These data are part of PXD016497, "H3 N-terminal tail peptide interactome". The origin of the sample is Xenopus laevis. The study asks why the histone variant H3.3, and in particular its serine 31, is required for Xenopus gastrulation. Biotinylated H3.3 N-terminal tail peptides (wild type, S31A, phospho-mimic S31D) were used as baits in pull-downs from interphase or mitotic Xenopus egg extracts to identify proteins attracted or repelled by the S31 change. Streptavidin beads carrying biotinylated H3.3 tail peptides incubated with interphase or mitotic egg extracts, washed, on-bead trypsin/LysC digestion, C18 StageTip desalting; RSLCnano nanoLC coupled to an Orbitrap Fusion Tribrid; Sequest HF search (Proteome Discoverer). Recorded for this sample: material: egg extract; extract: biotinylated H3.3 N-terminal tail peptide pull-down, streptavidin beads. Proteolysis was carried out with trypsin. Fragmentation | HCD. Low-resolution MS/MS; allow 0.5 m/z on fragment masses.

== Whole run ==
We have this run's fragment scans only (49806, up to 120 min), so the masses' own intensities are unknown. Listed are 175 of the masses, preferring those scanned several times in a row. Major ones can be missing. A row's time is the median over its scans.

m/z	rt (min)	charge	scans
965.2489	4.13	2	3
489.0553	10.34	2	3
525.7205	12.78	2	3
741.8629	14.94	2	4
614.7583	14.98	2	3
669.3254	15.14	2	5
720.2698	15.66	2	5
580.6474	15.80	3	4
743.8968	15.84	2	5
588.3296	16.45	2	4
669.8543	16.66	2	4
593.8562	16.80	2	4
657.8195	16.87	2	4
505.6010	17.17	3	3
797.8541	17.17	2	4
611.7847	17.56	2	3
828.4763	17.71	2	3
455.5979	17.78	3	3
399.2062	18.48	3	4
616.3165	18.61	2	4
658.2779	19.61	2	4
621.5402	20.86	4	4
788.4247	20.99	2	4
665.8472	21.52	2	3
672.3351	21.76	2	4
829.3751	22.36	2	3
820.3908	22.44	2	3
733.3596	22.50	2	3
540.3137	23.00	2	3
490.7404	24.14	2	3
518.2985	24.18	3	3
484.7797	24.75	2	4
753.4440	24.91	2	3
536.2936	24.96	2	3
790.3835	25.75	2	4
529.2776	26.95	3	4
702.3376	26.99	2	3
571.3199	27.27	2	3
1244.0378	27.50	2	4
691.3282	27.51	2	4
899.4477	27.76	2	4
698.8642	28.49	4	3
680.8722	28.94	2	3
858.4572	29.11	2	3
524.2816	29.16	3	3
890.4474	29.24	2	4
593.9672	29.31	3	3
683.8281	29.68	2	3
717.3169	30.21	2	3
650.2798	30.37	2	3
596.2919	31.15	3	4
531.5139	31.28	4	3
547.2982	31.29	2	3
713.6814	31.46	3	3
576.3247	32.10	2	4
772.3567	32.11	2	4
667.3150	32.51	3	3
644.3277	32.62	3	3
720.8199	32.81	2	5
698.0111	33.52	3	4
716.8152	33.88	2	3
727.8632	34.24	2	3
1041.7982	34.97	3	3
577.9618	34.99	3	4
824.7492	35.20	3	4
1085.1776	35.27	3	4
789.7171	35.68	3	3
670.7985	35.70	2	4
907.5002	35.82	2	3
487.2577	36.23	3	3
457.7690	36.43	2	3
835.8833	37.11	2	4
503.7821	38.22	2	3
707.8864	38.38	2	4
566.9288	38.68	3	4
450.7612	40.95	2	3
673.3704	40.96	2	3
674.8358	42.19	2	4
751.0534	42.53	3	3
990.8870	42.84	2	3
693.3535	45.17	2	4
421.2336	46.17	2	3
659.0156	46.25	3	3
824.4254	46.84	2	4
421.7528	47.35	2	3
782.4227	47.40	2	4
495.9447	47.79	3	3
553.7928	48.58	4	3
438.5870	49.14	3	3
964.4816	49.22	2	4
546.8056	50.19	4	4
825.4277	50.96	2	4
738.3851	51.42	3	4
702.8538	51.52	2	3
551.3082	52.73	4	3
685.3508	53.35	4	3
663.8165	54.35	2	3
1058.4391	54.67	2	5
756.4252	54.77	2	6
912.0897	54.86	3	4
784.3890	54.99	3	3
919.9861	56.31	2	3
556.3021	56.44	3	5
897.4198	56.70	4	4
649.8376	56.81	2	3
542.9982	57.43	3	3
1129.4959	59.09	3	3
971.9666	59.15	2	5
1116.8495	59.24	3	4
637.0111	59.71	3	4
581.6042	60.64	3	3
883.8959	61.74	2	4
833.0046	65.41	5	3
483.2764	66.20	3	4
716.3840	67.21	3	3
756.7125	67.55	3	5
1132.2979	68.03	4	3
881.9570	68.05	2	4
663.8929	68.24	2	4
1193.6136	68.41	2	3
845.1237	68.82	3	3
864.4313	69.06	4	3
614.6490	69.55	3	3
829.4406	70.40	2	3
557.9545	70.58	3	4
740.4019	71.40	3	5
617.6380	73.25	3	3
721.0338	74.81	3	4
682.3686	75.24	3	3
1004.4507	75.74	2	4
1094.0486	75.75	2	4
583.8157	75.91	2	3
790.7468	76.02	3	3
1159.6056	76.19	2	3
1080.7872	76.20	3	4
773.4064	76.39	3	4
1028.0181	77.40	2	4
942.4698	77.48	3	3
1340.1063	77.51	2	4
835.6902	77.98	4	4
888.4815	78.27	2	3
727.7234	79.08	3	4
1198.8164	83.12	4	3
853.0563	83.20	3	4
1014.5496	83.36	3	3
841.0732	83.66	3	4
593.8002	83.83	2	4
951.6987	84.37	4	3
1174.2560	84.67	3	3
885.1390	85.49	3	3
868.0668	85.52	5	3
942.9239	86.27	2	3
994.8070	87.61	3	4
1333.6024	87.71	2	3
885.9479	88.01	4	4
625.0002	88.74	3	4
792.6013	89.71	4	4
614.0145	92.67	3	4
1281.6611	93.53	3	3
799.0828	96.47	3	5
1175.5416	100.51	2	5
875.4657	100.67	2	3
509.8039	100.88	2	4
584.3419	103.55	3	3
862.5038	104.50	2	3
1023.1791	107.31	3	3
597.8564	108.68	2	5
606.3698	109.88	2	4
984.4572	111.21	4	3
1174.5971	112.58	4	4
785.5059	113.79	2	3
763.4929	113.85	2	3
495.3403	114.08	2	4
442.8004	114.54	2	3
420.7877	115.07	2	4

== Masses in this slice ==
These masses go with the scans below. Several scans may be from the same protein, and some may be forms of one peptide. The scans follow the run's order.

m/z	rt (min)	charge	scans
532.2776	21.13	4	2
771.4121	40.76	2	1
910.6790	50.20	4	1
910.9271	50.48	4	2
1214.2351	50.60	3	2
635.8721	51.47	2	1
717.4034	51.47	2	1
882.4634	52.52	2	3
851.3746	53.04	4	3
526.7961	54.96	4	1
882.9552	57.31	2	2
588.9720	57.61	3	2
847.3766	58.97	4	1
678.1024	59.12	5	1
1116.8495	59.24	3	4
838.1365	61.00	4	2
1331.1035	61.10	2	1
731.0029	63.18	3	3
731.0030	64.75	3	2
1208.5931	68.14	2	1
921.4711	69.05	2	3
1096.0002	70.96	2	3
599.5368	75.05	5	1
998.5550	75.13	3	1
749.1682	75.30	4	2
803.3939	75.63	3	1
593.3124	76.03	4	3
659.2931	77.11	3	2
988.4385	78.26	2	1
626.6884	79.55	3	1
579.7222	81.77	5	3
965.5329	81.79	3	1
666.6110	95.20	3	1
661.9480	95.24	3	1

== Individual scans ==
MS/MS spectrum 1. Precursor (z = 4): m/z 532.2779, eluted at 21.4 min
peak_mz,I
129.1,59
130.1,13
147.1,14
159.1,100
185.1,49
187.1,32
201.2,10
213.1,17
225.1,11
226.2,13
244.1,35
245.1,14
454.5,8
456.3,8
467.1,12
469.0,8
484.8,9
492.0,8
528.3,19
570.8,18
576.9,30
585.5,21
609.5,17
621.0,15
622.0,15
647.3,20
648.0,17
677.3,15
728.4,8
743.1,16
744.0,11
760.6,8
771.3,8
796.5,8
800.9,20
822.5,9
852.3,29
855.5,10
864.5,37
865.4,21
Assignments: 129.1 [y1-18] | 147.1 [y1] | 159.1 [a2] | 187.1 [b2] | 226.2 [y2-18] | 244.1 [y2] | 528.3 [y4] | 647.3 [y5-18 or y16(3+)] | 743.1 [y12(2+)] | 796.5 [y6] | 855.5 [y14-18(2+)] | 864.5 [y14(2+)]
Top candidate: SVLVKDTQAMKEMHFHPK
Estimated confidence: probable
From: Pyruvate carboxylase (LOC108715122, A0A1L8GCZ4)

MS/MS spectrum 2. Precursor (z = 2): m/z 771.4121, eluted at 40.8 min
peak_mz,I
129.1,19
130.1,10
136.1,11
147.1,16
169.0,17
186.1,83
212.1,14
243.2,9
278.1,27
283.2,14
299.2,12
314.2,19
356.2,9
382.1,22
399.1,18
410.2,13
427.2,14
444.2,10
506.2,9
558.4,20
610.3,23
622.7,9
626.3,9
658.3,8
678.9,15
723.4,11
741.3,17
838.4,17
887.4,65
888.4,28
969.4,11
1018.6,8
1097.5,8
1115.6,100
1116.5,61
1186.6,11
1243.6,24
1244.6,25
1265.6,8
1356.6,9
Assignments: 129.1 [y1-18] | 147.1 [y1] | 169.0 [b2-17] | 186.1 [b2] | 278.1 [y2] | 299.2 [b3] | 356.2 [b4] | 399.1 [a5] | 410.2 [b5-17] | 427.2 [b5] | 444.2 [y8(2+)] | 506.2 [y4] | 558.4 [y10(2+)] | 678.9 [y13(2+)] | 887.4 [y8] | 888.4 [y8 M+1] | 1097.5 [y10-18] | 1115.6 [y10] | 1116.5 [y10 M+1] | 1186.6 [y11] | 1243.6 [y12] | 1356.6 [y13]
Top candidate: GQIGAPMPGKVIDMK
Estimated confidence: secure
From: Pyruvate carboxylase (LOC108715122, A0A1L8GCZ4)

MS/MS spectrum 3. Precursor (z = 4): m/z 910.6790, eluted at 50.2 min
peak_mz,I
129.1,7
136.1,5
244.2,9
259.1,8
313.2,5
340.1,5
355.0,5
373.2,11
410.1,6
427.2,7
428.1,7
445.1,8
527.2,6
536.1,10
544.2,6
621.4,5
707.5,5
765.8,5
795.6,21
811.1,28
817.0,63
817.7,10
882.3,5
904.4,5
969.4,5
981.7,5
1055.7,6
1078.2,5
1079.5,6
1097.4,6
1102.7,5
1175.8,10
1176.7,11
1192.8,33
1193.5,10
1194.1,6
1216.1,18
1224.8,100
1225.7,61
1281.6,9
Assignments: 129.1 [y1-18] | 136.1 [imm Y] | 259.1 [b3] | 313.2 [b4-17] | 427.2 [b5-18] | 428.1 [b5-17] | 445.1 [b5] | 527.2 [b6-17] | 544.2 [b6] | 707.5 [b7] | 811.1 [y22-18(3+) or y22-17(3+)] | 817.0 [y22(3+)] | 1079.5 [b10] | 1175.8 [y21(2+)] | 1224.8 [y22(2+)] | 1281.6 [y23(2+)]
Top candidate: SGNADVYENEIPGGQYTNLHFQAHSM(+15.99)GLGNKFK
Estimated confidence: probable
From: Pyruvate carboxylase (LOC108715122, A0A1L8GCZ4)

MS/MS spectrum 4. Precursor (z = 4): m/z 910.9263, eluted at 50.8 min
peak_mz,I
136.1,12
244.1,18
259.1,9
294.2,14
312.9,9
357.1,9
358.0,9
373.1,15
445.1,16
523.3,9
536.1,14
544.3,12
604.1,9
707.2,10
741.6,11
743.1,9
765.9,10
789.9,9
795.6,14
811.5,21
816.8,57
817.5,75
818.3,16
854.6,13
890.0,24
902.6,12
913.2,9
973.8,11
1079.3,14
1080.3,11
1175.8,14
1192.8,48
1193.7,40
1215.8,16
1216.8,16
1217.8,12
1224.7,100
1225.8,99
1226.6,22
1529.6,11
Assignments: 136.1 [imm Y] | 259.1 [b3] | 294.2 [y2] | 445.1 [b5] | 536.1 [y4] | 544.3 [b6] | 707.2 [b7] | 816.8 [y22(3+)] | 854.6 [y23(3+)] | 890.0 [b17-18(2+)] | 973.8 [y17(2+)] | 1215.8 [y22-18(2+)] | 1224.7 [y22(2+)]
Top candidate: SGNADVYEN(+0.98)EIPGGQYTNLHFQAHSM(+15.99)GLGNKFK
Estimated confidence: outside chance
Close rivals: SGNADVYENEIPGGQYTNLHFQ(+0.98)AHSM(+15.99)GLGNKFK, outside chance; SGNADVYENEIPGGQYTNLHFQAHSM(+15.99)GLGNKFK picked at isotope +1, outside chance; SGNADVYENEIPGGQYTNLHFQAHSM(+15.99)GLGN(+0.98)KFK, outside chance
From: Pyruvate carboxylase (LOC108715122, A0A1L8GCZ4), if the peptide is right

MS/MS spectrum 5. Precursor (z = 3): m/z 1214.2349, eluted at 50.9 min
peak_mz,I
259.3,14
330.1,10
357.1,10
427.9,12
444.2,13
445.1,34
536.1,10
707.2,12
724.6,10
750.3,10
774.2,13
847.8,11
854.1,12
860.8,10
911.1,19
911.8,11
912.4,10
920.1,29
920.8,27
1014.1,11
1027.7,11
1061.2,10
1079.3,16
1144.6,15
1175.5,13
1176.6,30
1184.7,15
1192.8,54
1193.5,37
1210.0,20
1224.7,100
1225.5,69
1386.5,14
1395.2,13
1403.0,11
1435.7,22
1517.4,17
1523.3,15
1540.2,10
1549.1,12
Assignments: 259.3 [b3] | 330.1 [b4] | 445.1 [b5] | 707.2 [b7] | 847.8 [b16(2+)] | 911.1 [b25(3+)] | 1079.3 [b10] | 1175.5 [b11-17] | 1192.8 [b11] | 1224.7 [y22(2+)] | 1403.0 [y25(2+)] | 1549.1 [y27(2+)]
Top candidate: SGNADVYENEIPGGQYTNLHFQAHSM(+15.99)GLGNKFK picked at isotope +1
Estimated confidence: uncertain
Close rivals: SGNADVYENEIPGGQYTN(+0.98)LHFQAHSM(+15.99)GLGNKFK, outside chance; SGNADVYENEIPGGQYTNLHFQ(+0.98)AHSM(+15.99)GLGNKFK, outside chance; SGNADVYENEIPGGQ(+0.98)YTNLHFQAHSM(+15.99)GLGNKFK, outside chance
From: Pyruvate carboxylase (LOC108715122, A0A1L8GCZ4), if the peptide is right

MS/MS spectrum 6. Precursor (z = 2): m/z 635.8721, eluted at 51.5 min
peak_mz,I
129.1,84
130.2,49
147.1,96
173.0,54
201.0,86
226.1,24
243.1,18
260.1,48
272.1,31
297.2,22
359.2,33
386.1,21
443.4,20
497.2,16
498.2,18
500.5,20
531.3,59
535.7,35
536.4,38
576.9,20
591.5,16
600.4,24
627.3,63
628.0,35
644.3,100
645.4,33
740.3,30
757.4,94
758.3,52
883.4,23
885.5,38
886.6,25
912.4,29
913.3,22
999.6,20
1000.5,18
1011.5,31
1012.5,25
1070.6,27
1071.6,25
Assignments: 129.1 [y1-18] | 147.1 [y1] | 173.0 [a2] | 201.0 [b2] | 243.1 [y2-17] | 260.1 [y2] | 272.1 [b3] | 359.2 [y3] | 386.1 [b4] | 443.4 [y8(2+)] | 497.2 [b5-17] | 500.5 [y9(2+)] | 531.3 [y5] | 535.7 [y10(2+)] | 591.5 [y11-18(2+)] | 600.4 [y11(2+)] | 644.3 [y6] | 645.4 [y6 M+1] | 740.3 [b7] | 757.4 [y7] | 758.3 [y7 M+1] | 885.5 [y8] | 886.6 [y8 M+1] | 912.4 [b9] | 913.3 [b9 M+1] | 999.6 [y9] | 1011.5 [b10] | 1012.5 [b10 M+1] | 1070.6 [y10]
Top candidate: AEANKILGDVIK
Estimated confidence: secure
From: Pyruvate carboxylase (LOC108715122, A0A1L8GCZ4)

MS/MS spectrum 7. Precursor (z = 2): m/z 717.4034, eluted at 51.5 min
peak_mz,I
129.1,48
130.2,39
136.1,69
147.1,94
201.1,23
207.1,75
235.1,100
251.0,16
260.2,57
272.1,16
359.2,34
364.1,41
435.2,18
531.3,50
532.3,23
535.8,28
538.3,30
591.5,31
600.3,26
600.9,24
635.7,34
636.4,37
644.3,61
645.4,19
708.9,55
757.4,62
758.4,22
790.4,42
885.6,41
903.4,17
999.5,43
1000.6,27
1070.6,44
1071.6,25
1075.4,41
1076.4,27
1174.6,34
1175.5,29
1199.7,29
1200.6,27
Relative to scan 6, the neutral mass is about 163.06 Da heavier. The peaks in common include scan 6's y5, y6, y7, y8, y9, y10, y10(2+) and y11(2+). Shifted by that mass: scan 6's b2 to 364.1 (b3 here), b3 to 435.2 (b4 here), b7 to 903.4 (b8 here), b9 to 1075.4 (b10 here), b10 to 1174.6 (b11 here).
Assignments: 129.1 [y1-18] | 147.1 [y1] | 207.1 [a2] | 235.1 [b2] | 260.2 [y2] | 359.2 [y3] | 364.1 [b3] | 435.2 [b4] | 531.3 [y5] | 532.3 [y5 M+1] | 535.8 [y10(2+)] | 538.3 [b10(2+)] | 600.3 [y11(2+)] | 635.7 [y12(2+)] | 644.3 [y6] | 645.4 [y6 M+1] | 757.4 [y7] | 758.4 [y7 M+1] | 790.4 [b7] | 885.6 [y8] | 903.4 [b8] | 999.5 [y9] | 1000.6 [y9 M+1] | 1070.6 [y10] | 1071.6 [y10 M+1] | 1075.4 [b10] | 1076.4 [b10 M+1] | 1174.6 [b11] | 1175.5 [b11 M+1] | 1199.7 [y11] | 1200.6 [y11 M+1]
Top candidate: YAEANKILGDVIK
Estimated confidence: secure
From: Pyruvate carboxylase (LOC108715122, A0A1L8GCZ4)

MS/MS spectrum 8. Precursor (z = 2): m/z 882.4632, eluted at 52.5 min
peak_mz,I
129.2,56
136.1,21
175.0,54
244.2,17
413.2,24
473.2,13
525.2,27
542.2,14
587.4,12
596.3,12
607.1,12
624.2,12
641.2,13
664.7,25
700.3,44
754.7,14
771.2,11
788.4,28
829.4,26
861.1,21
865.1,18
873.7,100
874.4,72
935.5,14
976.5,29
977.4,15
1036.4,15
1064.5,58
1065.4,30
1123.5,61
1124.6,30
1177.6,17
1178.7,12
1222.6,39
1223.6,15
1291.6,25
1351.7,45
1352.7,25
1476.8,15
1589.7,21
Assignments: 129.2 [b2] | 175.0 [y1] | 413.2 [b4] | 473.2 [y4] | 525.2 [b5-17] | 542.2 [b5] | 587.4 [y5] | 624.2 [b6-17] | 641.2 [b6] | 700.3 [y6] | 754.7 [y12(2+)] | 788.4 [b7] | 829.4 [y7] | 873.7 [prec-18(2+)] | 874.4 [prec-17(2+)] | 935.5 [b8] | 976.5 [y8] | 977.4 [y8 M+1] | 1064.5 [b9] | 1065.4 [b9 M+1] | 1123.5 [y9] | 1124.6 [y9 M+1] | 1177.6 [b10] | 1178.7 [b10 M+1] | 1222.6 [y10] | 1223.6 [y10 M+1] | 1291.6 [b11] | 1351.7 [y11] | 1352.7 [y11 M+1] | 1476.8 [b13] | 1589.7 [b14]
Top candidate: AGQREVFFELNGQLR
Estimated confidence: secure
From: Pyruvate carboxylase (LOC108715122, A0A1L8GCZ4)

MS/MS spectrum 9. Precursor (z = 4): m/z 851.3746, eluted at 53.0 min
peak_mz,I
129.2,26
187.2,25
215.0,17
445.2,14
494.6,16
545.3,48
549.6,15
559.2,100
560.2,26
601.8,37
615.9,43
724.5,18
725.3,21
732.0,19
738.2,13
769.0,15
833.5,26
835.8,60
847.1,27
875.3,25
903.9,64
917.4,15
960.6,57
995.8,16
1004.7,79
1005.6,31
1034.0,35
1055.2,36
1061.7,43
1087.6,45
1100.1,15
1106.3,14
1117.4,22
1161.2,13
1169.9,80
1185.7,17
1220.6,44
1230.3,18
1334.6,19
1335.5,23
Assignments: 129.2 [y1-18] | 445.2 [b5] | 494.6 [b9(2+)] | 559.2 [b10(2+)] | 615.9 [b11(2+)] | 725.3 [y20(3+)] | 835.8 [y15(2+)] | 847.1 [prec-18(4+)] | 917.4 [y16(2+) or b17(2+)] | 1117.4 [b10] | 1230.3 [b11]
Top candidate: SGNADVYENEIPGGQYTNLHFQAHSM(+15.99)GLGNK, carrying a calcium ion in place of two protons (+37.947 Da) at an undetermined site
Estimated confidence: uncertain
From: Pyruvate carboxylase (LOC108715122, A0A1L8GCZ4), if the peptide is right

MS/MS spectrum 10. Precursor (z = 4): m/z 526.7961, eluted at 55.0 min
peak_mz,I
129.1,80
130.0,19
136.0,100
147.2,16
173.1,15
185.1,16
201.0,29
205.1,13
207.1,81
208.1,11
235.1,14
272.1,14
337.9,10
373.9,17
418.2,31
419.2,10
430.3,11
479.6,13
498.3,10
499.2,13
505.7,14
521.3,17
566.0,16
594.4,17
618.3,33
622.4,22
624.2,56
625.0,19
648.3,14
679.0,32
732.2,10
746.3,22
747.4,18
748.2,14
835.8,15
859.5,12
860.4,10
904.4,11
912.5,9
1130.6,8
Assignments: 129.1 [y1-18] | 136.0 [imm Y] | 147.2 [y1] | 207.1 [a2] | 235.1 [b2] | 373.9 [y7(2+)] | 418.2 [y4] | 419.2 [y4 M+1] | 430.3 [y8(2+)] | 566.0 [y11(2+)] | 618.3 [y6] | 622.4 [y12(2+)] | 624.2 [y18(3+)] | 679.0 [y13(2+)] | 746.3 [y7] | 859.5 [y8] | 1130.6 [y11]
Top candidate: AYAEANKILGDVIKVTPSSK
Estimated confidence: secure
From: Pyruvate carboxylase (LOC108715122, A0A1L8GCZ4)

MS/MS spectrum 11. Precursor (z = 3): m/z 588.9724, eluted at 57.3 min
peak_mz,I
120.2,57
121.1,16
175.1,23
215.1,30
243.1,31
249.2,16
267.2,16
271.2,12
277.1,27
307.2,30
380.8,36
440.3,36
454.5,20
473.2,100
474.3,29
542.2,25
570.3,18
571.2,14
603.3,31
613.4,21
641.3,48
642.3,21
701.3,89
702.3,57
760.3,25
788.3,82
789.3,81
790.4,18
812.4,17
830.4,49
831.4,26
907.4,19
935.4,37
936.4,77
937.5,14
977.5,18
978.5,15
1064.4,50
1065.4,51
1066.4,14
Compared with scan 8, this peptide measures about 0.98 Da heavier. Recurring here: scan 8's b5, b6, b7, b8, b9, y1 and y4.
Assignments: 120.2 [imm F] | 175.1 [y1] | 271.2 [y2-17] | 473.2 [y4] | 474.3 [y4 M+1] | 542.2 [b5] | 570.3 [y5-18] | 613.4 [a6] | 641.3 [b6] | 642.3 [b6 M+1] | 701.3 [y6] | 788.3 [b7] | 812.4 [y7-18] | 830.4 [y7] | 831.4 [y7 M+1] | 935.4 [b8] | 977.5 [y8] | 978.5 [y8 M+1] | 1064.4 [b9]
Top candidate: AGQREVFFELN(+0.98)GQLR
Estimated confidence: probable
Close rivals: AGQREVFFELNGQ(+0.98)LR, outside chance
Too few site-determining ions to place the modification firmly.
From: Pyruvate carboxylase (LOC108715122, A0A1L8GCZ4)

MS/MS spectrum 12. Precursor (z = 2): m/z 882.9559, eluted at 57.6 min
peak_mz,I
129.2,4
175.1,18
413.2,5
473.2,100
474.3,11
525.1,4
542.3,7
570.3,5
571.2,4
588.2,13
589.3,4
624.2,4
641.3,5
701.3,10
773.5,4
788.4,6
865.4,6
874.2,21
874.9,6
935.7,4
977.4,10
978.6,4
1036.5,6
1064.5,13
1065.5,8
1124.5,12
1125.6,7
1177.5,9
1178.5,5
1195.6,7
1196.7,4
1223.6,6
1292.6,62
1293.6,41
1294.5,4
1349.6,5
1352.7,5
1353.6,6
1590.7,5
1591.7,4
The same neutral mass as scan 11, in a different charge state and at about the same time. Recurring here: that scan's b5, b6, b7, b9, y1, y4, y6 and y8.
Assignments: 129.2 [b2] | 175.1 [y1] | 413.2 [b4] | 473.2 [y4] | 474.3 [y4 M+1] | 525.1 [b5-17] | 542.3 [b5] | 570.3 [y5-18] | 588.2 [y5] | 589.3 [y5 M+1] | 624.2 [b6-17] | 641.3 [b6] | 701.3 [y6] | 788.4 [b7] | 874.2 [prec-18(2+)] | 977.4 [y8] | 978.6 [y8 M+1] | 1036.5 [a9] | 1064.5 [b9] | 1065.5 [b9 M+1] | 1124.5 [y9] | 1125.6 [y9 M+1] | 1177.5 [b10] | 1178.5 [b10 M+1] | 1223.6 [y10] | 1292.6 [b11] | 1293.6 [b11 M+1] | 1349.6 [b12] | 1352.7 [y11] | 1590.7 [b14] | 1591.7 [b14 M+1]
Top candidate: AGQREVFFELN(+0.98)GQLR
Estimated confidence: secure
From: Pyruvate carboxylase (LOC108715122, A0A1L8GCZ4)

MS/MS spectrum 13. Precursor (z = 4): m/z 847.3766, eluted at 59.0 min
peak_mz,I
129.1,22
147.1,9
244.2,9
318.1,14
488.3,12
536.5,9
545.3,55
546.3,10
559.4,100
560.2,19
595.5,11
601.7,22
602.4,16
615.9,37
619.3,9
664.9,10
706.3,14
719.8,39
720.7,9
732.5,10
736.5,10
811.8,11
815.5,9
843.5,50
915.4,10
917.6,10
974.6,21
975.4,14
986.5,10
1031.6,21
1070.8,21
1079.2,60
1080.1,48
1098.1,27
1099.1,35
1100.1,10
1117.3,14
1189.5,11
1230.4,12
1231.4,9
Assignments: 129.1 [y1-18] | 147.1 [y1] | 318.1 [y3] | 488.3 [y5] | 559.4 [b10(2+)] | 595.5 [y11(2+)] | 615.9 [b11(2+)] | 619.3 [y6] | 706.3 [y7] | 719.8 [y20(3+)] | 843.5 [y8] | 974.6 [b18(2+)] | 1079.2 [y20(2+)] | 1099.1 [b20(2+)] | 1117.3 [b10] | 1189.5 [y11] | 1230.4 [b11] | 1231.4 [b11 M+1]
Top candidate: SGNADVYENEIPGGQYTNLHFQAHSMGLGNK with a calcium ion in place of two protons (+37.947 Da) (unlocalised)
Estimated confidence: uncertain
From: Pyruvate carboxylase (LOC108715122, A0A1L8GCZ4), if the peptide is right

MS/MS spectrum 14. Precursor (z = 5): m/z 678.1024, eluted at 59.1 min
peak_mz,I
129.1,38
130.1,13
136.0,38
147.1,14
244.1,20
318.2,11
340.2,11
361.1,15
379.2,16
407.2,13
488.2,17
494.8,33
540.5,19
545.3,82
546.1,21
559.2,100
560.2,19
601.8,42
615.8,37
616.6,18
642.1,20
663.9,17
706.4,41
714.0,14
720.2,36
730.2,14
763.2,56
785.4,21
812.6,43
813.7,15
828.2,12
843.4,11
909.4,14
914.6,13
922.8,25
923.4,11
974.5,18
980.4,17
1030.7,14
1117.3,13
Assignments: 129.1 [y1-18] | 136.0 [imm Y] | 147.1 [y1] | 244.1 [y2-17] | 318.2 [y3] | 488.2 [y5] | 494.8 [b9(2+)] | 559.2 [b10(2+)] | 615.8 [b11(2+)] | 663.9 [y12(2+)] | 706.4 [y7] | 785.4 [b15(2+)] | 828.2 [y15(2+)] | 843.4 [y8] | 909.4 [y16(2+)] | 914.6 [y9] | 923.4 [b25(3+)] | 974.5 [b18(2+)] | 1030.7 [y19(2+)] | 1117.3 [b10]
Top candidate: SGNADVYENEIPGGQYTNLHFQAHSMGLGNK with a calcium ion in place of two protons (+37.947 Da); the site is not settled
Estimated confidence: uncertain
From: Pyruvate carboxylase (LOC108715122, A0A1L8GCZ4), if the peptide is right

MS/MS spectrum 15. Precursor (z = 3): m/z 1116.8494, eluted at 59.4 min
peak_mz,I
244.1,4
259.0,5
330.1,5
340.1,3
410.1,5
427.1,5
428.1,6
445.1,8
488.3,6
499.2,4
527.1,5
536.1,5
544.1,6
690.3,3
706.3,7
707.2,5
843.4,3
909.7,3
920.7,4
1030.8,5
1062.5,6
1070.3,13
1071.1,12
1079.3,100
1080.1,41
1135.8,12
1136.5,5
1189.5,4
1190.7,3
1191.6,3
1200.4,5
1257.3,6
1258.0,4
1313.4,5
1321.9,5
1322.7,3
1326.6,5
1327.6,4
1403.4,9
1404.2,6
Compared with scan 3, the neutral mass is about 291.16 Da lighter. Shared peaks include scan 3's b3, b5 and b6. Shifted by that mass, divided by the ion's charge: that scan's y23(2+) to 1135.8 (y21(2+) here).
Assignments: 244.1 [y2-17] | 259.0 [b3] | 330.1 [b4] | 427.1 [b5-18] | 428.1 [b5-17] | 445.1 [b5] | 488.3 [y5] | 527.1 [b6-17] | 544.1 [b6] | 690.3 [b7-17] | 706.3 [y7] | 843.4 [y8] | 1070.3 [y20-18(2+) or y20-17(2+)] | 1079.3 [y20(2+) or b10] | 1135.8 [y21(2+)] | 1189.5 [y11] | 1190.7 [y11 M+1] | 1257.3 [y23(2+)] | 1326.6 [y12] | 1327.6 [y12 M+1] | 1403.4 [y25(2+) or b14]
Top candidate: SGNADVYENEIPGGQYTNLHFQAHSMGLGNK
Estimated confidence: secure
From: Pyruvate carboxylase (LOC108715122, A0A1L8GCZ4)

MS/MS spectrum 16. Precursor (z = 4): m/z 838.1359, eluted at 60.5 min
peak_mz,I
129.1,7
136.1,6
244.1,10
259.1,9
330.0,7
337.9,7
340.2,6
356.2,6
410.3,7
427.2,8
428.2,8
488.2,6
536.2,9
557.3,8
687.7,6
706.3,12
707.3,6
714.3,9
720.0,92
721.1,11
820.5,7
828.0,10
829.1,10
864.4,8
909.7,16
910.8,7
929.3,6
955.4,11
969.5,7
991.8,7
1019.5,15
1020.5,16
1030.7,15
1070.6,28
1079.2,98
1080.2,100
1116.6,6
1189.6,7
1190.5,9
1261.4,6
Compared with scan 15, the neutral mass is about 0.99 Da heavier. The peaks in common include scan 15's b3, b4, y5, y7 and y11.
Assignments: 129.1 [y1-18] | 136.1 [imm Y] | 244.1 [y2-17] | 259.1 [b3] | 330.0 [b4] | 427.2 [b5-18] | 488.2 [y5] | 706.3 [y7] | 720.0 [y20(3+)] | 828.0 [y15(2+)] | 909.7 [y16(2+)] | 1030.7 [y19(2+) or b29(3+)] | 1079.2 [y20(2+)] | 1080.2 [b10] | 1189.6 [y11]
Top candidate: SGNADVYEN(+0.98)EIPGGQYTNLHFQAHSMGLGNK
Estimated confidence: favoured
From: Pyruvate carboxylase (LOC108715122, A0A1L8GCZ4), if the peptide is right

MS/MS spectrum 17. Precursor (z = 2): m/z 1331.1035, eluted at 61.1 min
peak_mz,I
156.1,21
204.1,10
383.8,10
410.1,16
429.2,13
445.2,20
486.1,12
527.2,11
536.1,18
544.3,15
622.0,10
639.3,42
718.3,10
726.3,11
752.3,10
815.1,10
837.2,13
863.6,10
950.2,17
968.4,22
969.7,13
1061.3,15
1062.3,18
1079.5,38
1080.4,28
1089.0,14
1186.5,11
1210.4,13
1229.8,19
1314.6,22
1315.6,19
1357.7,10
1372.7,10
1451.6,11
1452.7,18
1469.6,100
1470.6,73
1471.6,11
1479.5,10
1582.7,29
Relative to scan 15, the neutral mass is about 687.33 Da lighter. The peaks in common include scan 15's b5 and b6. Shifted by that mass: that scan's y8 to 156.1 (y1 here), y12 to 639.3 (y5 here).
Assignments: 156.1 [y1] | 445.2 [b5] | 527.2 [b6-17] | 544.3 [b6] | 639.3 [y5] | 752.3 [y6] | 950.2 [b9] | 1061.3 [b10-18] | 1062.3 [b10-17] | 1079.5 [b10] | 1080.4 [b10 M+1] | 1372.7 [y12] | 1451.6 [y13-18] | 1452.7 [y13-17] | 1469.6 [y13] | 1470.6 [y13 M+1] | 1582.7 [y14]
Top candidate: SGNADVYENEIPGGQYTNLHFQAH
Estimated confidence: probable
From: Pyruvate carboxylase (LOC108715122, A0A1L8GCZ4)

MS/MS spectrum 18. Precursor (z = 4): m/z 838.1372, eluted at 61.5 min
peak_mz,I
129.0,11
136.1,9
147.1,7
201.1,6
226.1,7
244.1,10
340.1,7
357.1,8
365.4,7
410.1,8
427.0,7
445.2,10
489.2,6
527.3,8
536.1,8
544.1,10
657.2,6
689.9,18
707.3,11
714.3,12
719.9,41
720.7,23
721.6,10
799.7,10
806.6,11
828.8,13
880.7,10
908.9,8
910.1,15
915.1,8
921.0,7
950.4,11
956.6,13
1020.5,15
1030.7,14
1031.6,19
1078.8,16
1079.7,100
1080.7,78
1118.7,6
Relative to scan 17, this peptide measures about 688.33 Da heavier. The peaks in common include that scan's b5, b6 and b9.
Assignments: 129.0 [y1-18] | 136.1 [imm Y] | 147.1 [y1] | 244.1 [y2-18] | 427.0 [b5-18] | 445.2 [b5] | 489.2 [y5] | 527.3 [b6-17] | 544.1 [b6] | 707.3 [y7 or b7] | 719.9 [y20(3+)] | 828.8 [y15(2+)] | 910.1 [y16(2+)] | 950.4 [b9] | 1079.7 [y20(2+)]
Top candidate: SGNADVYENEIPGGQYTNLHFQAHSMGLGN(+0.98)K
Estimated confidence: favoured
From: Pyruvate carboxylase (LOC108715122, A0A1L8GCZ4), if the peptide is right

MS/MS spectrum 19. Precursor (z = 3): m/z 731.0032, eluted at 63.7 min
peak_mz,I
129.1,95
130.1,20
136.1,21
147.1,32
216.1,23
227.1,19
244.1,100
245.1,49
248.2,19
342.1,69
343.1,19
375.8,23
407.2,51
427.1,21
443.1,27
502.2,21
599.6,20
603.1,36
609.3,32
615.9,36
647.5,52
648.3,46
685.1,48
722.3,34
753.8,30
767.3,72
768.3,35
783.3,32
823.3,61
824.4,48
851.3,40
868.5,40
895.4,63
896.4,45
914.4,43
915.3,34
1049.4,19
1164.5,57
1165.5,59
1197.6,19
Assignments: 129.1 [y1-18] | 136.1 [imm Y] | 147.1 [y1] | 216.1 [b2] | 227.1 [y2-17] | 244.1 [y2] | 407.2 [y3] | 609.3 [y5] | 685.1 [y12(2+)] | 722.3 [b6] | 767.3 [y7] | 768.3 [y7 M+1] | 823.3 [b7] | 914.4 [y8] | 1049.4 [b9] | 1164.5 [b10]
Top candidate: SKYDDITPEDIM(+15.99)SAAMYPK
Estimated confidence: uncertain
Close rivals: SKYDDITPEDIMSAAM(+15.99)YPK, uncertain
Too few site-determining ions to place the modification firmly.
From: Pyruvate carboxylase (LOC108715122, A0A1L8GCZ4)

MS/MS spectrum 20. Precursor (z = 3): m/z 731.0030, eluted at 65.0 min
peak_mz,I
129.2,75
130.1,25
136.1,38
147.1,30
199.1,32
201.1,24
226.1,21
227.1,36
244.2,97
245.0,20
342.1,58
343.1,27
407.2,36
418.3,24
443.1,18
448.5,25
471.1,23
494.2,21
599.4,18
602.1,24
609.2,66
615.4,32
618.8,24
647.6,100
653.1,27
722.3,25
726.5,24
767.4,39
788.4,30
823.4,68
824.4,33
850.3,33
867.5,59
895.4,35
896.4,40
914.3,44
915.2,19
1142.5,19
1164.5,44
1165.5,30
Assignments: 129.2 [y1-18] | 136.1 [imm Y] | 147.1 [y1] | 199.1 [b2-17] | 226.1 [y2-18] | 227.1 [y2-17] | 244.2 [y2] | 407.2 [y3] | 494.2 [b4] | 609.2 [b5 or y5] | 722.3 [b6] | 726.5 [y13-18(2+)] | 767.4 [y7] | 823.4 [b7] | 824.4 [b7 M+1] | 914.3 [y8] | 915.2 [y8 M+1] | 1142.5 [y10] | 1164.5 [b10] | 1165.5 [b10 M+1]
Top candidate: SKYDDITPEDIM(+15.99)SAAMYPK
Estimated confidence: probable
Close rivals: SKYDDITPEDIMSAAM(+15.99)YPK, outside chance
Too few site-determining ions to place the modification firmly.
From: Pyruvate carboxylase (LOC108715122, A0A1L8GCZ4)

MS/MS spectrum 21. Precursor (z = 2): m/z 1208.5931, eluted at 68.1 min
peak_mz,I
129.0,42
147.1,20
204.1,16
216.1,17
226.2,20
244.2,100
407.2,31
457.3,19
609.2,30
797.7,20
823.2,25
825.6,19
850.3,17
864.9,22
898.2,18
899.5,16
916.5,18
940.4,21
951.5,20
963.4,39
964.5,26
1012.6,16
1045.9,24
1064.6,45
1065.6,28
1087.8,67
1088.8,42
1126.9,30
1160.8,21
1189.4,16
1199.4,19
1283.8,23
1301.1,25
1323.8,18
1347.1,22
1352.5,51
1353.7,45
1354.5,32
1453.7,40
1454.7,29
Relative to scan 20, the neutral mass is about 225.18 Da heavier. Recurring here: scan 20's y1, y2 and y3.
Assignments: 129.0 [y1-18] | 147.1 [y1] | 226.2 [y2-18] | 244.2 [y2] | 407.2 [y3] | 457.3 [b4] | 609.2 [y5] | 825.6 [b14(2+)] | 850.3 [b7] | 898.2 [y8] | 963.4 [b8] | 964.5 [b8 M+1] | 1064.6 [b9] | 1065.6 [b9 M+1] | 1199.4 [prec-18(2+)] | 1352.5 [y12] | 1353.7 [y12 M+1] | 1453.7 [y13] | 1454.7 [y13 M+1]
Top candidate: LKSKYDDITPEDIMSAAMYPK
Estimated confidence: secure
From: Pyruvate carboxylase (LOC108715122, A0A1L8GCZ4)

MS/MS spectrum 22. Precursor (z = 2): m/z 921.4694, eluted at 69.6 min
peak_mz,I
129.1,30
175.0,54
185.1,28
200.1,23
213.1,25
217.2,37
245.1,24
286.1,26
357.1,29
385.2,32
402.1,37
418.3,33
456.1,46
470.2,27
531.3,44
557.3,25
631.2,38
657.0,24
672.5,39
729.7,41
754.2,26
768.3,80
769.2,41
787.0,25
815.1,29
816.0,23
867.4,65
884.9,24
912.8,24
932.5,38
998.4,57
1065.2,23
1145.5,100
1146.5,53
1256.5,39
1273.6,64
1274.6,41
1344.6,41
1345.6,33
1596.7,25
Assignments: 175.0 [y1] | 185.1 [a2] | 213.1 [b2] | 357.1 [a4] | 385.2 [b4] | 402.1 [y3] | 470.2 [a5] | 631.2 [y5] | 729.7 [y12(2+)] | 768.3 [y6] | 769.2 [y6 M+1] | 787.0 [y13(2+)] | 867.4 [y7] | 998.4 [y8] | 1145.5 [y9] | 1146.5 [y9 M+1] | 1273.6 [y10] | 1274.6 [y10 M+1] | 1344.6 [y11] | 1345.6 [y11 M+1]
Top candidate: IVGDLAQFMVHNDLNR
Estimated confidence: secure
From: Pyruvate carboxylase (LOC108715122, A0A1L8GCZ4)

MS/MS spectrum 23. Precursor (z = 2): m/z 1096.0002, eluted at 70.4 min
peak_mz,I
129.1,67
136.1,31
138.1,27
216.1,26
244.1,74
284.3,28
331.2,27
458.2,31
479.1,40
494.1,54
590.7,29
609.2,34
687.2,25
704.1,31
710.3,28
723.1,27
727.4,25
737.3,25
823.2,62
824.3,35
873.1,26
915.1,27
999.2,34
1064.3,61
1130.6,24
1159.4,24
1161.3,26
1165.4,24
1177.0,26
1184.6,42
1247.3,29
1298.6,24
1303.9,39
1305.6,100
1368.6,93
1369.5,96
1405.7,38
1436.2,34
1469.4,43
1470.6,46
Same neutral mass as scan 20, in a different charge state, but 5 min later. A modification may sit on another residue here, which would move the fragments between the two sites. Recurring here: that scan's b4, b7 and y2.
Assignments: 136.1 [imm Y] | 216.1 [b2] | 244.1 [y2] | 494.1 [b4] | 609.2 [b5] | 823.2 [b7] | 824.3 [b7 M+1] | 1368.6 [y12] | 1369.5 [y12 M+1] | 1469.4 [y13]
Top candidate: SKYDDITPEDIMSAAM(+15.99)YPK
Estimated confidence: favoured
Close rivals: SKYDDITPEDIM(+15.99)SAAMYPK, outside chance
Too few site-determining ions to place the modification firmly.
From: Pyruvate carboxylase (LOC108715122, A0A1L8GCZ4)

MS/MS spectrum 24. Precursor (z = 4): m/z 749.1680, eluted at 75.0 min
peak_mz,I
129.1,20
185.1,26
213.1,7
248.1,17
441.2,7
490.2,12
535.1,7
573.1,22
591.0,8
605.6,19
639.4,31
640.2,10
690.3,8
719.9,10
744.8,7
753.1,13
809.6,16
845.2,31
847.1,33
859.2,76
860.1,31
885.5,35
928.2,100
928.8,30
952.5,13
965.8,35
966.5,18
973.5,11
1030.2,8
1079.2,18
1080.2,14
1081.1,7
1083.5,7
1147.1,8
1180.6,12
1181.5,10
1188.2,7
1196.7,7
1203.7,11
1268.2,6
Assignments: 129.1 [y1-18] | 185.1 [a2] | 213.1 [b2] | 248.1 [y2] | 490.2 [y4] | 573.1 [b16(3+)] | 591.0 [y10(2+)] | 605.6 [b17(3+)] | 639.4 [b11(2+) or y11(2+)] | 690.3 [y6] | 719.9 [b20(3+)] | 744.8 [prec-18(4+)] | 847.1 [y23(3+)] | 859.2 [b16(2+) or y16(2+)] | 885.5 [y24(3+)] | 928.2 [y25(3+) or y17-18(2+)] | 952.5 [y8] | 965.8 [y18(2+) or y26(3+)] | 1030.2 [y19(2+)] | 1079.2 [b20(2+)] | 1083.5 [y9] | 1180.6 [y10] | 1181.5 [y10 M+1]
Top candidate: VLKDLPRIEGRPGATLPPMDFSILETK
Estimated confidence: secure
From: Pyruvate carboxylase (LOC108715122, A0A1L8GCZ4)

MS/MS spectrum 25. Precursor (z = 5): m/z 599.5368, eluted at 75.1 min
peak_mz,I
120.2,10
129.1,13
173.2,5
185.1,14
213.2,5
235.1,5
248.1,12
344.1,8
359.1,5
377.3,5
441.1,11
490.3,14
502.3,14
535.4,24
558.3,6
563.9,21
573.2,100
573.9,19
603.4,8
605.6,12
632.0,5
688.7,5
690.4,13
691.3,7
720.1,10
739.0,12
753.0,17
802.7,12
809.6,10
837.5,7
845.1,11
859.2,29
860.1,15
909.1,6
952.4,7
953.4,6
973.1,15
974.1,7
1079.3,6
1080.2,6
Same neutral mass as scan 24, in a different charge state and at about the same time. Shared peaks include that scan's b16(3+), b17(3+), b20(2+), b20(3+), y2, y4, y6 and y8.
Assignments: 120.2 [imm F] | 129.1 [y1-18] | 185.1 [a2] | 213.2 [b2] | 248.1 [y2] | 359.1 [y3-18] | 377.3 [y3] | 490.3 [y4] | 535.4 [b15(3+)] | 573.2 [b16(3+)] | 603.4 [y5] | 605.6 [b17(3+)] | 690.4 [y6] | 691.3 [y6 M+1] | 720.1 [b20(3+)] | 802.7 [b15(2+)] | 837.5 [y7] | 859.2 [b16(2+) or y16(2+)] | 952.4 [y8] | 1079.3 [b20(2+)]
Top candidate: VLKDLPRIEGRPGATLPPMDFSILETK
Estimated confidence: probable
From: Pyruvate carboxylase (LOC108715122, A0A1L8GCZ4)

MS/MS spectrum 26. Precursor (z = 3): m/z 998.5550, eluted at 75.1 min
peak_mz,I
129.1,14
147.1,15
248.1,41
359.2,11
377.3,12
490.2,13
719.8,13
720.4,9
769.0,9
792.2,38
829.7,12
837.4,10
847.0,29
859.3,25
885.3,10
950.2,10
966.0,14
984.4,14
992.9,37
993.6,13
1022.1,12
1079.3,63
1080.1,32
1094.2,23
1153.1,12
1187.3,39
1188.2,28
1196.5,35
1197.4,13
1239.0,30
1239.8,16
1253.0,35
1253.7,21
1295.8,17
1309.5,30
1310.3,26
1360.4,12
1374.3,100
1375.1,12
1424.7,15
Same neutral mass as scan 24, at another charge and at about the same time. The peaks in common include that scan's b20(2+), b20(3+), y2, y4, y23(3+) and y24(3+).
Assignments: 129.1 [y1-18] | 147.1 [y1] | 248.1 [y2] | 359.2 [y3-18] | 377.3 [y3] | 490.2 [y4] | 719.8 [b20(3+)] | 769.0 [b21(3+)] | 837.4 [y7] | 847.0 [y23(3+)] | 859.3 [b16(2+) or y16(2+)] | 885.3 [y24(3+)] | 950.2 [b26(3+)] | 992.9 [prec-18(3+)] | 1079.3 [b20(2+)] | 1153.1 [b21(2+)] | 1187.3 [b22-18(2+)] | 1196.5 [b22(2+)] | 1253.0 [b23(2+)] | 1309.5 [b24(2+)] | 1424.7 [b26(2+)]
Top candidate: VLKDLPRIEGRPGATLPPMDFSILETK
Estimated confidence: probable
From: Pyruvate carboxylase (LOC108715122, A0A1L8GCZ4)

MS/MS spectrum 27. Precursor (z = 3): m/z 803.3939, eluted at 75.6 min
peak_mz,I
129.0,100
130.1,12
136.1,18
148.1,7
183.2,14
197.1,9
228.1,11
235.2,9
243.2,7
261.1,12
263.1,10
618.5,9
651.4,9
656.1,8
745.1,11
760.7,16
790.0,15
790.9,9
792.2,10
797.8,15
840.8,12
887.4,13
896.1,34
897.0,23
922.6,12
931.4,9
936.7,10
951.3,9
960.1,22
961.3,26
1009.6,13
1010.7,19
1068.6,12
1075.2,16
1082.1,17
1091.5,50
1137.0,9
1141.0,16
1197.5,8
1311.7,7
Assignments: 136.1 [imm Y] | 148.1 [y1] | 228.1 [b2] | 243.2 [y2-18] | 261.1 [y2] | 618.5 [b5] | 760.7 [y19(3+)] | 790.0 [y13(2+)] | 797.8 [prec-18(3+)] | 840.8 [b14(2+)] | 896.1 [y15(2+)] | 960.1 [y16(2+)] | 961.3 [b8] | 1009.6 [y17(2+)] | 1068.6 [y9] | 1082.1 [y18-18(2+)] | 1141.0 [y19(2+)] | 1197.5 [y10]
Top candidate: KVYVKPDMHLEGEDLLLEIE with a calcium ion in place of two protons (+37.947 Da); the site is not settled
Estimated confidence: probable
From: Pyruvate carboxylase (LOC108715122, A0A1L8GCZ4)

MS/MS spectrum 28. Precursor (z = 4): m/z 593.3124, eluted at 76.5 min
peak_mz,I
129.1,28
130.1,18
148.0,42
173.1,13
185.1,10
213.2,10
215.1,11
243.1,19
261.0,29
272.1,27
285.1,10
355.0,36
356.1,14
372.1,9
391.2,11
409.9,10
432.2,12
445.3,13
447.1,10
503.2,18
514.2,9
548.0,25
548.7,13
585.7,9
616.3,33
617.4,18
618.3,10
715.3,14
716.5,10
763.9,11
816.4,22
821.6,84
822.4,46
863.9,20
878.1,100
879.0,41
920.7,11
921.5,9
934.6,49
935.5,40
Against scan 27, this peptide measures about 37.94 Da lighter. The peaks in common include that scan's y1 and y2. Shifted by that mass, divided by the ion's charge: scan 27's b14(2+) to 821.6.
Assignments: 148.0 [y1] | 243.1 [y2-18] | 261.0 [y2] | 372.1 [y3-18] | 391.2 [b3] | 503.2 [y4] | 548.0 [b14(3+)] | 585.7 [b15(3+)] | 616.3 [y5] | 715.3 [b6] | 763.9 [b13(2+)] | 821.6 [b14(2+)] | 878.1 [b15(2+)] | 934.6 [b16(2+)]
Top candidate: KVYVKPDMHLEGEDLLLEIE
Estimated confidence: secure
From: Pyruvate carboxylase (LOC108715122, A0A1L8GCZ4)

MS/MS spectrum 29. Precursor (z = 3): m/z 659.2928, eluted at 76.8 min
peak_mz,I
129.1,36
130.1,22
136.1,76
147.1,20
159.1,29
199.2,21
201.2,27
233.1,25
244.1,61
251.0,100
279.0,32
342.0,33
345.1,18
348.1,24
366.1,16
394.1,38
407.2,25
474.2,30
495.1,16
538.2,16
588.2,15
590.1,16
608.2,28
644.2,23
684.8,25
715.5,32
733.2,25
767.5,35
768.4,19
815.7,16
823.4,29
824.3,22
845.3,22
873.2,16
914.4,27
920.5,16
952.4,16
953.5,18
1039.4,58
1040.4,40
Against scan 20, this peptide measures about 215.13 Da lighter. Shared peaks include scan 20's y1, y2, y3, y7 and y8. Moved by the same mass: that scan's b4 to 279.0 (b2 here), b7 to 608.2 (b5 here).
Assignments: 129.1 [y1-18] | 136.1 [imm Y] | 147.1 [y1] | 244.1 [y2] | 251.0 [a2] | 279.0 [b2] | 366.1 [a3] | 394.1 [b3] | 407.2 [y3] | 538.2 [y4] | 590.1 [b5-18] | 608.2 [b5] | 684.8 [y12(2+) or b12(2+)] | 767.5 [y7] | 768.4 [y7 M+1] | 914.4 [y8]
Top candidate: YDDITPEDIM(+15.99)SAAMYPK
Estimated confidence: secure
From: Pyruvate carboxylase (LOC108715122, A0A1L8GCZ4)

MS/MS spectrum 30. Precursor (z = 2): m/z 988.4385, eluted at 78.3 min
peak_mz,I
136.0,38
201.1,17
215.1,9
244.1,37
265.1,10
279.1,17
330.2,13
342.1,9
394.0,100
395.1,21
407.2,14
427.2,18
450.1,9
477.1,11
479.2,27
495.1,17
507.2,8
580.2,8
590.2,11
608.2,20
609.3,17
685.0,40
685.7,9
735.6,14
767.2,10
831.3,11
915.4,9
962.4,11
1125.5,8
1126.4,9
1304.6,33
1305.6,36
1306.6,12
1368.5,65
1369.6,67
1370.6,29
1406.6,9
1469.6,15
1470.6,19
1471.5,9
Same neutral mass as scan 29, in a different charge state. Shared peaks include scan 29's b2, b3, b5, y2, y3 and y7.
Assignments: 244.1 [y2] | 279.1 [b2] | 394.0 [b3] | 395.1 [b3 M+1] | 407.2 [y3] | 479.2 [a4] | 507.2 [b4] | 580.2 [a5] | 590.2 [b5-18] | 608.2 [b5] | 609.3 [y5] | 685.0 [y12(2+)] | 735.6 [y13(2+)] | 767.2 [y7] | 1125.5 [y10-17] | 1368.5 [y12] | 1369.6 [y12 M+1] | 1469.6 [y13]
Top candidate: YDDITPEDIM(+15.99)SAAMYPK
Estimated confidence: secure
From: Pyruvate carboxylase (LOC108715122, A0A1L8GCZ4)

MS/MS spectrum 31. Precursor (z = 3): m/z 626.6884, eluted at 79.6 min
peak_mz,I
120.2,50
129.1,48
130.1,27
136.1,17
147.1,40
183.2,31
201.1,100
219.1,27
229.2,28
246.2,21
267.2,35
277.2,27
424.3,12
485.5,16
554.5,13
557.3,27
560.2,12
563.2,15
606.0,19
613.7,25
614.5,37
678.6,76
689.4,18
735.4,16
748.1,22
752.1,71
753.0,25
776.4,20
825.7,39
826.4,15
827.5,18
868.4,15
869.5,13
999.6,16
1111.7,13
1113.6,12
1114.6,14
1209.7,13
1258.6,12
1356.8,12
Assignments: 120.2 [imm F] | 129.1 [y1-18] | 147.1 [y1] | 201.1 [a2] | 229.2 [b2] | 246.2 [y2] | 557.3 [y10(2+)] | 613.7 [y11(2+)] | 678.6 [y12(2+)] | 752.1 [y13(2+)] | 825.7 [y14(2+)] | 999.6 [y9] | 1113.6 [y10] | 1209.7 [y11-17]
Top candidate: EVFFELNGQLRSVLVK
Estimated confidence: secure
From: Pyruvate carboxylase (LOC108715122, A0A1L8GCZ4)

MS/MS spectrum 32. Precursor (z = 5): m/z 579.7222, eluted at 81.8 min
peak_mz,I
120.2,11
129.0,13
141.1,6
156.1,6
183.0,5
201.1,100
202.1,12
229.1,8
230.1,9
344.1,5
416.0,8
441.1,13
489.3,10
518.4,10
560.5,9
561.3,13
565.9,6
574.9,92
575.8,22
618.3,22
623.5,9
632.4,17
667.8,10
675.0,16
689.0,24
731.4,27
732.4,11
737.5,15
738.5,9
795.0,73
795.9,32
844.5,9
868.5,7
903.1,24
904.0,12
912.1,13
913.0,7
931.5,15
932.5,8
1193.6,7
Assignments: 120.2 [imm F] | 129.0 [y1-18] | 201.1 [a2] | 229.1 [b2] | 489.3 [y4] | 618.3 [y5] | 632.4 [b12(2+)] | 689.0 [b13(2+)] | 731.4 [y6] | 732.4 [y6 M+1] | 737.5 [b14(2+)] | 844.5 [y7] | 931.5 [y8] | 932.5 [y8 M+1] | 1193.6 [y10]
Top candidate: DLPRIEGRPGATLPPMDFSILETKLK
Estimated confidence: probable
From: Pyruvate carboxylase (LOC108715122, A0A1L8GCZ4)

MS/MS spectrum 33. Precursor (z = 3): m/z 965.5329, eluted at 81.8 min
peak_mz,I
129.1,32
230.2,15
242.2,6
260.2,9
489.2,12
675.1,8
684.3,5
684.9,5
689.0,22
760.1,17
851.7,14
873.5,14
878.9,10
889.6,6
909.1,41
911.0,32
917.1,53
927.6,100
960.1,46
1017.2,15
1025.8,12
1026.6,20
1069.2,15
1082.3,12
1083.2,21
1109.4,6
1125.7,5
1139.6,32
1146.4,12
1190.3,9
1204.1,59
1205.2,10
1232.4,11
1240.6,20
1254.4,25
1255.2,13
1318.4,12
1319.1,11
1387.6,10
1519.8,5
Assignments: 129.1 [y1-18] | 242.2 [y2-18] | 260.2 [y2] | 489.2 [y4] | 684.3 [b19(3+)] | 689.0 [b13(2+)] | 760.1 [y13(2+) or b21(3+)] | 851.7 [b16(2+)] | 889.6 [y24(3+)] | 909.1 [b17(2+)] | 917.1 [b25(3+)] | 927.6 [y25(3+)] | 1017.2 [b19-18(2+)] | 1082.3 [b20(2+)] | 1139.6 [b21(2+)] | 1204.1 [b22(2+)] | 1254.4 [b23(2+)] | 1318.4 [b24(2+)]
Top candidate: DLPRIEGRPGATLPPMDFSILETKLK
Estimated confidence: probable
From: Pyruvate carboxylase (LOC108715122, A0A1L8GCZ4)

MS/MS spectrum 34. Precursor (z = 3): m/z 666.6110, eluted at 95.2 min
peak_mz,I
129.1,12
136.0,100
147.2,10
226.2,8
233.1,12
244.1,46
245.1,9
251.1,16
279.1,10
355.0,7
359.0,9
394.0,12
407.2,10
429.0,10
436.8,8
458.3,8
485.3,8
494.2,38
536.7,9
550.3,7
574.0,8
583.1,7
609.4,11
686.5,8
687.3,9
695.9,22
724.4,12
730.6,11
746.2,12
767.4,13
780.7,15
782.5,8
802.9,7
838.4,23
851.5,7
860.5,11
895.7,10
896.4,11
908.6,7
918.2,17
Relative to scan 30, the neutral mass is about 21.95 Da heavier. Recurring here: scan 30's b2, b3, y2, y3, y5 and y7. Moved by the same mass, divided by the ion's charge: that scan's y13(2+) to 746.2.
Assignments: 129.1 [y1-18] | 136.0 [imm Y] | 147.2 [y1] | 226.2 [y2-18] | 244.1 [y2] | 251.1 [a2] | 279.1 [b2] | 394.0 [b3] | 407.2 [y3] | 485.3 [b8-18(2+)] | 494.2 [b8(2+)] | 583.1 [y10(2+)] | 609.4 [y5] | 686.5 [b12-18(2+)] | 746.2 [y13(2+)] | 767.4 [y7] | 802.9 [y14(2+)] | 851.5 [y15-18(2+)] | 860.5 [y15(2+)] | 918.2 [y16(2+)]
Top candidate: YDDITPEDIMSAAMYPK, carrying a calcium ion in place of two protons (+37.947 Da) at an undetermined site
Estimated confidence: probable
From: Pyruvate carboxylase (LOC108715122, A0A1L8GCZ4)

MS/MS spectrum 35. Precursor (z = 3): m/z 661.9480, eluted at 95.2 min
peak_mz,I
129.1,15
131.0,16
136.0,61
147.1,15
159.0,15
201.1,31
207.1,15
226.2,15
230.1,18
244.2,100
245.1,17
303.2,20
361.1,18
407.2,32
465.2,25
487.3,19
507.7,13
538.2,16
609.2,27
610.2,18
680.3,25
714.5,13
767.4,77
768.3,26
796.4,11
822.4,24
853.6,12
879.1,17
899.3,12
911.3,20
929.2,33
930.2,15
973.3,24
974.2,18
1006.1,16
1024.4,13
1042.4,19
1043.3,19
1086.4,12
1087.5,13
Against scan 30, the neutral mass is about 7.96 Da heavier. Recurring here: scan 30's y2, y3, y5 and y7.
Assignments: 129.1 [y1-18] | 136.0 [imm Y] | 147.1 [y1] | 226.2 [y2-18] | 244.2 [y2] | 407.2 [y3] | 487.3 [b8(2+)] | 538.2 [y4] | 609.2 [y5] | 680.3 [y6] | 767.4 [y7] | 768.3 [y7 M+1] | 853.6 [y15(2+)] | 911.3 [y16(2+)] | 973.3 [b8] | 974.2 [b8 M+1] | 1086.4 [b9]
Top candidate: YDDITPEDIMSAAMYPK with an aluminium ion in place of three protons (+23.958 Da); the site is not settled
Estimated confidence: probable
From: Pyruvate carboxylase (LOC108715122, A0A1L8GCZ4)

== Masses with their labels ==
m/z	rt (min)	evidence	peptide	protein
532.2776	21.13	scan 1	SVLVKDTQAMKEMHFHPK	Pyruvate carboxylase (A0A1L8GCZ4)
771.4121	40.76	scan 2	GQIGAPMPGKVIDMK	Pyruvate carboxylase (A0A1L8GCZ4)
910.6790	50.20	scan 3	SGNADVYENEIPGGQYTNLHFQAHSM(+15.99)GLGNKFK	Pyruvate carboxylase (A0A1L8GCZ4)
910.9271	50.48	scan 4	SGNADVYEN(+0.98)EIPGGQYTNLHFQAHSM(+15.99)GLGNKFK (only a guess)	Pyruvate carboxylase (A0A1L8GCZ4), if the peptide is right
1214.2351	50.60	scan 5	SGNADVYENEIPGGQYTNLHFQAHSM(+15.99)GLGNKFK picked at isotope +1 (only a guess)	Pyruvate carboxylase (A0A1L8GCZ4), if the peptide is right
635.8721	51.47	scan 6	AEANKILGDVIK	Pyruvate carboxylase (A0A1L8GCZ4)
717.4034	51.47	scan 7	YAEANKILGDVIK	Pyruvate carboxylase (A0A1L8GCZ4)
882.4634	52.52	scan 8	AGQREVFFELNGQLR	Pyruvate carboxylase (A0A1L8GCZ4)
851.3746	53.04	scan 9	SGNADVYENEIPGGQYTNLHFQAHSM(+15.99)GLGNK plus a calcium ion in place of two protons (+37.947 Da), site not determined (only a guess)	Pyruvate carboxylase (A0A1L8GCZ4), if the peptide is right
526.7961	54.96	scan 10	AYAEANKILGDVIKVTPSSK	Pyruvate carboxylase (A0A1L8GCZ4)
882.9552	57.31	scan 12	AGQREVFFELN(+0.98)GQLR	Pyruvate carboxylase (A0A1L8GCZ4)
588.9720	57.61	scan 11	AGQREVFFELN(+0.98)GQLR (site uncertain)	Pyruvate carboxylase (A0A1L8GCZ4)
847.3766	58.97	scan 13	SGNADVYENEIPGGQYTNLHFQAHSMGLGNK and a calcium ion in place of two protons (+37.947 Da), position not fixed by the fragments (only a guess)	Pyruvate carboxylase (A0A1L8GCZ4), if the peptide is right
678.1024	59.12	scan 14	SGNADVYENEIPGGQYTNLHFQAHSMGLGNK, carrying a calcium ion in place of two protons (+37.947 Da) at an undetermined site (only a guess)	Pyruvate carboxylase (A0A1L8GCZ4), if the peptide is right
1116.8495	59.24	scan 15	SGNADVYENEIPGGQYTNLHFQAHSMGLGNK	Pyruvate carboxylase (A0A1L8GCZ4)
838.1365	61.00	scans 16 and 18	SGNADVYENEIPGGQYTNLHFQAHSMGLGN(+0.98)K (uncertain)	Pyruvate carboxylase (A0A1L8GCZ4), if the peptide is right
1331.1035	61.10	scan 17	SGNADVYENEIPGGQYTNLHFQAH	Pyruvate carboxylase (A0A1L8GCZ4)
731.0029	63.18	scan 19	SKYDDITPEDIM(+15.99)SAAMYPK (site uncertain)	Pyruvate carboxylase (A0A1L8GCZ4)
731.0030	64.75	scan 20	SKYDDITPEDIM(+15.99)SAAMYPK (site uncertain)	Pyruvate carboxylase (A0A1L8GCZ4)
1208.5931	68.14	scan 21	LKSKYDDITPEDIMSAAMYPK	Pyruvate carboxylase (A0A1L8GCZ4)
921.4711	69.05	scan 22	IVGDLAQFMVHNDLNR	Pyruvate carboxylase (A0A1L8GCZ4)
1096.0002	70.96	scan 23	SKYDDITPEDIMSAAM(+15.99)YPK (site uncertain)	Pyruvate carboxylase (A0A1L8GCZ4)
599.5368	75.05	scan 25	VLKDLPRIEGRPGATLPPMDFSILETK	Pyruvate carboxylase (A0A1L8GCZ4)
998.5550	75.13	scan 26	VLKDLPRIEGRPGATLPPMDFSILETK	Pyruvate carboxylase (A0A1L8GCZ4)
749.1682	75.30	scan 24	VLKDLPRIEGRPGATLPPMDFSILETK	Pyruvate carboxylase (A0A1L8GCZ4)
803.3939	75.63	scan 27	KVYVKPDMHLEGEDLLLEIE and a calcium ion in place of two protons (+37.947 Da), position not fixed by the fragments	Pyruvate carboxylase (A0A1L8GCZ4)
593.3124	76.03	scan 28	KVYVKPDMHLEGEDLLLEIE	Pyruvate carboxylase (A0A1L8GCZ4)
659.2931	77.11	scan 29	YDDITPEDIM(+15.99)SAAMYPK	Pyruvate carboxylase (A0A1L8GCZ4)
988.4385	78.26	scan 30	YDDITPEDIM(+15.99)SAAMYPK	Pyruvate carboxylase (A0A1L8GCZ4)
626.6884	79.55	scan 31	EVFFELNGQLRSVLVK	Pyruvate carboxylase (A0A1L8GCZ4)
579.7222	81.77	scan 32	DLPRIEGRPGATLPPMDFSILETKLK	Pyruvate carboxylase (A0A1L8GCZ4)
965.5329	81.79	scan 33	DLPRIEGRPGATLPPMDFSILETKLK	Pyruvate carboxylase (A0A1L8GCZ4)
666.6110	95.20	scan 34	YDDITPEDIMSAAMYPK, carrying a calcium ion in place of two protons (+37.947 Da) at an undetermined site	Pyruvate carboxylase (A0A1L8GCZ4)
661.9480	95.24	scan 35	YDDITPEDIMSAAMYPK plus an aluminium ion in place of three protons (+23.958 Da), site not determined	Pyruvate carboxylase (A0A1L8GCZ4)

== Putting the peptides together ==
- Scans 1, 2, 3, 6, 7, 8, 10, 11, 12, 15, 17, 19, 20, 21, 22, 23, 24, 25, 26, 27, 28, 29, 30, 31, 32, 33, 34 and 35: 17 peptides of Pyruvate carboxylase (LOC108715122, A0A1L8GCZ4). These scans cover residues 856-888, 893-928, 967-1014, 1070-1102, 1109-1123 and 1158-1177 of its 1177 residues. Scans 4, 5, 9, 13, 14, 16 and 18 may belong here too.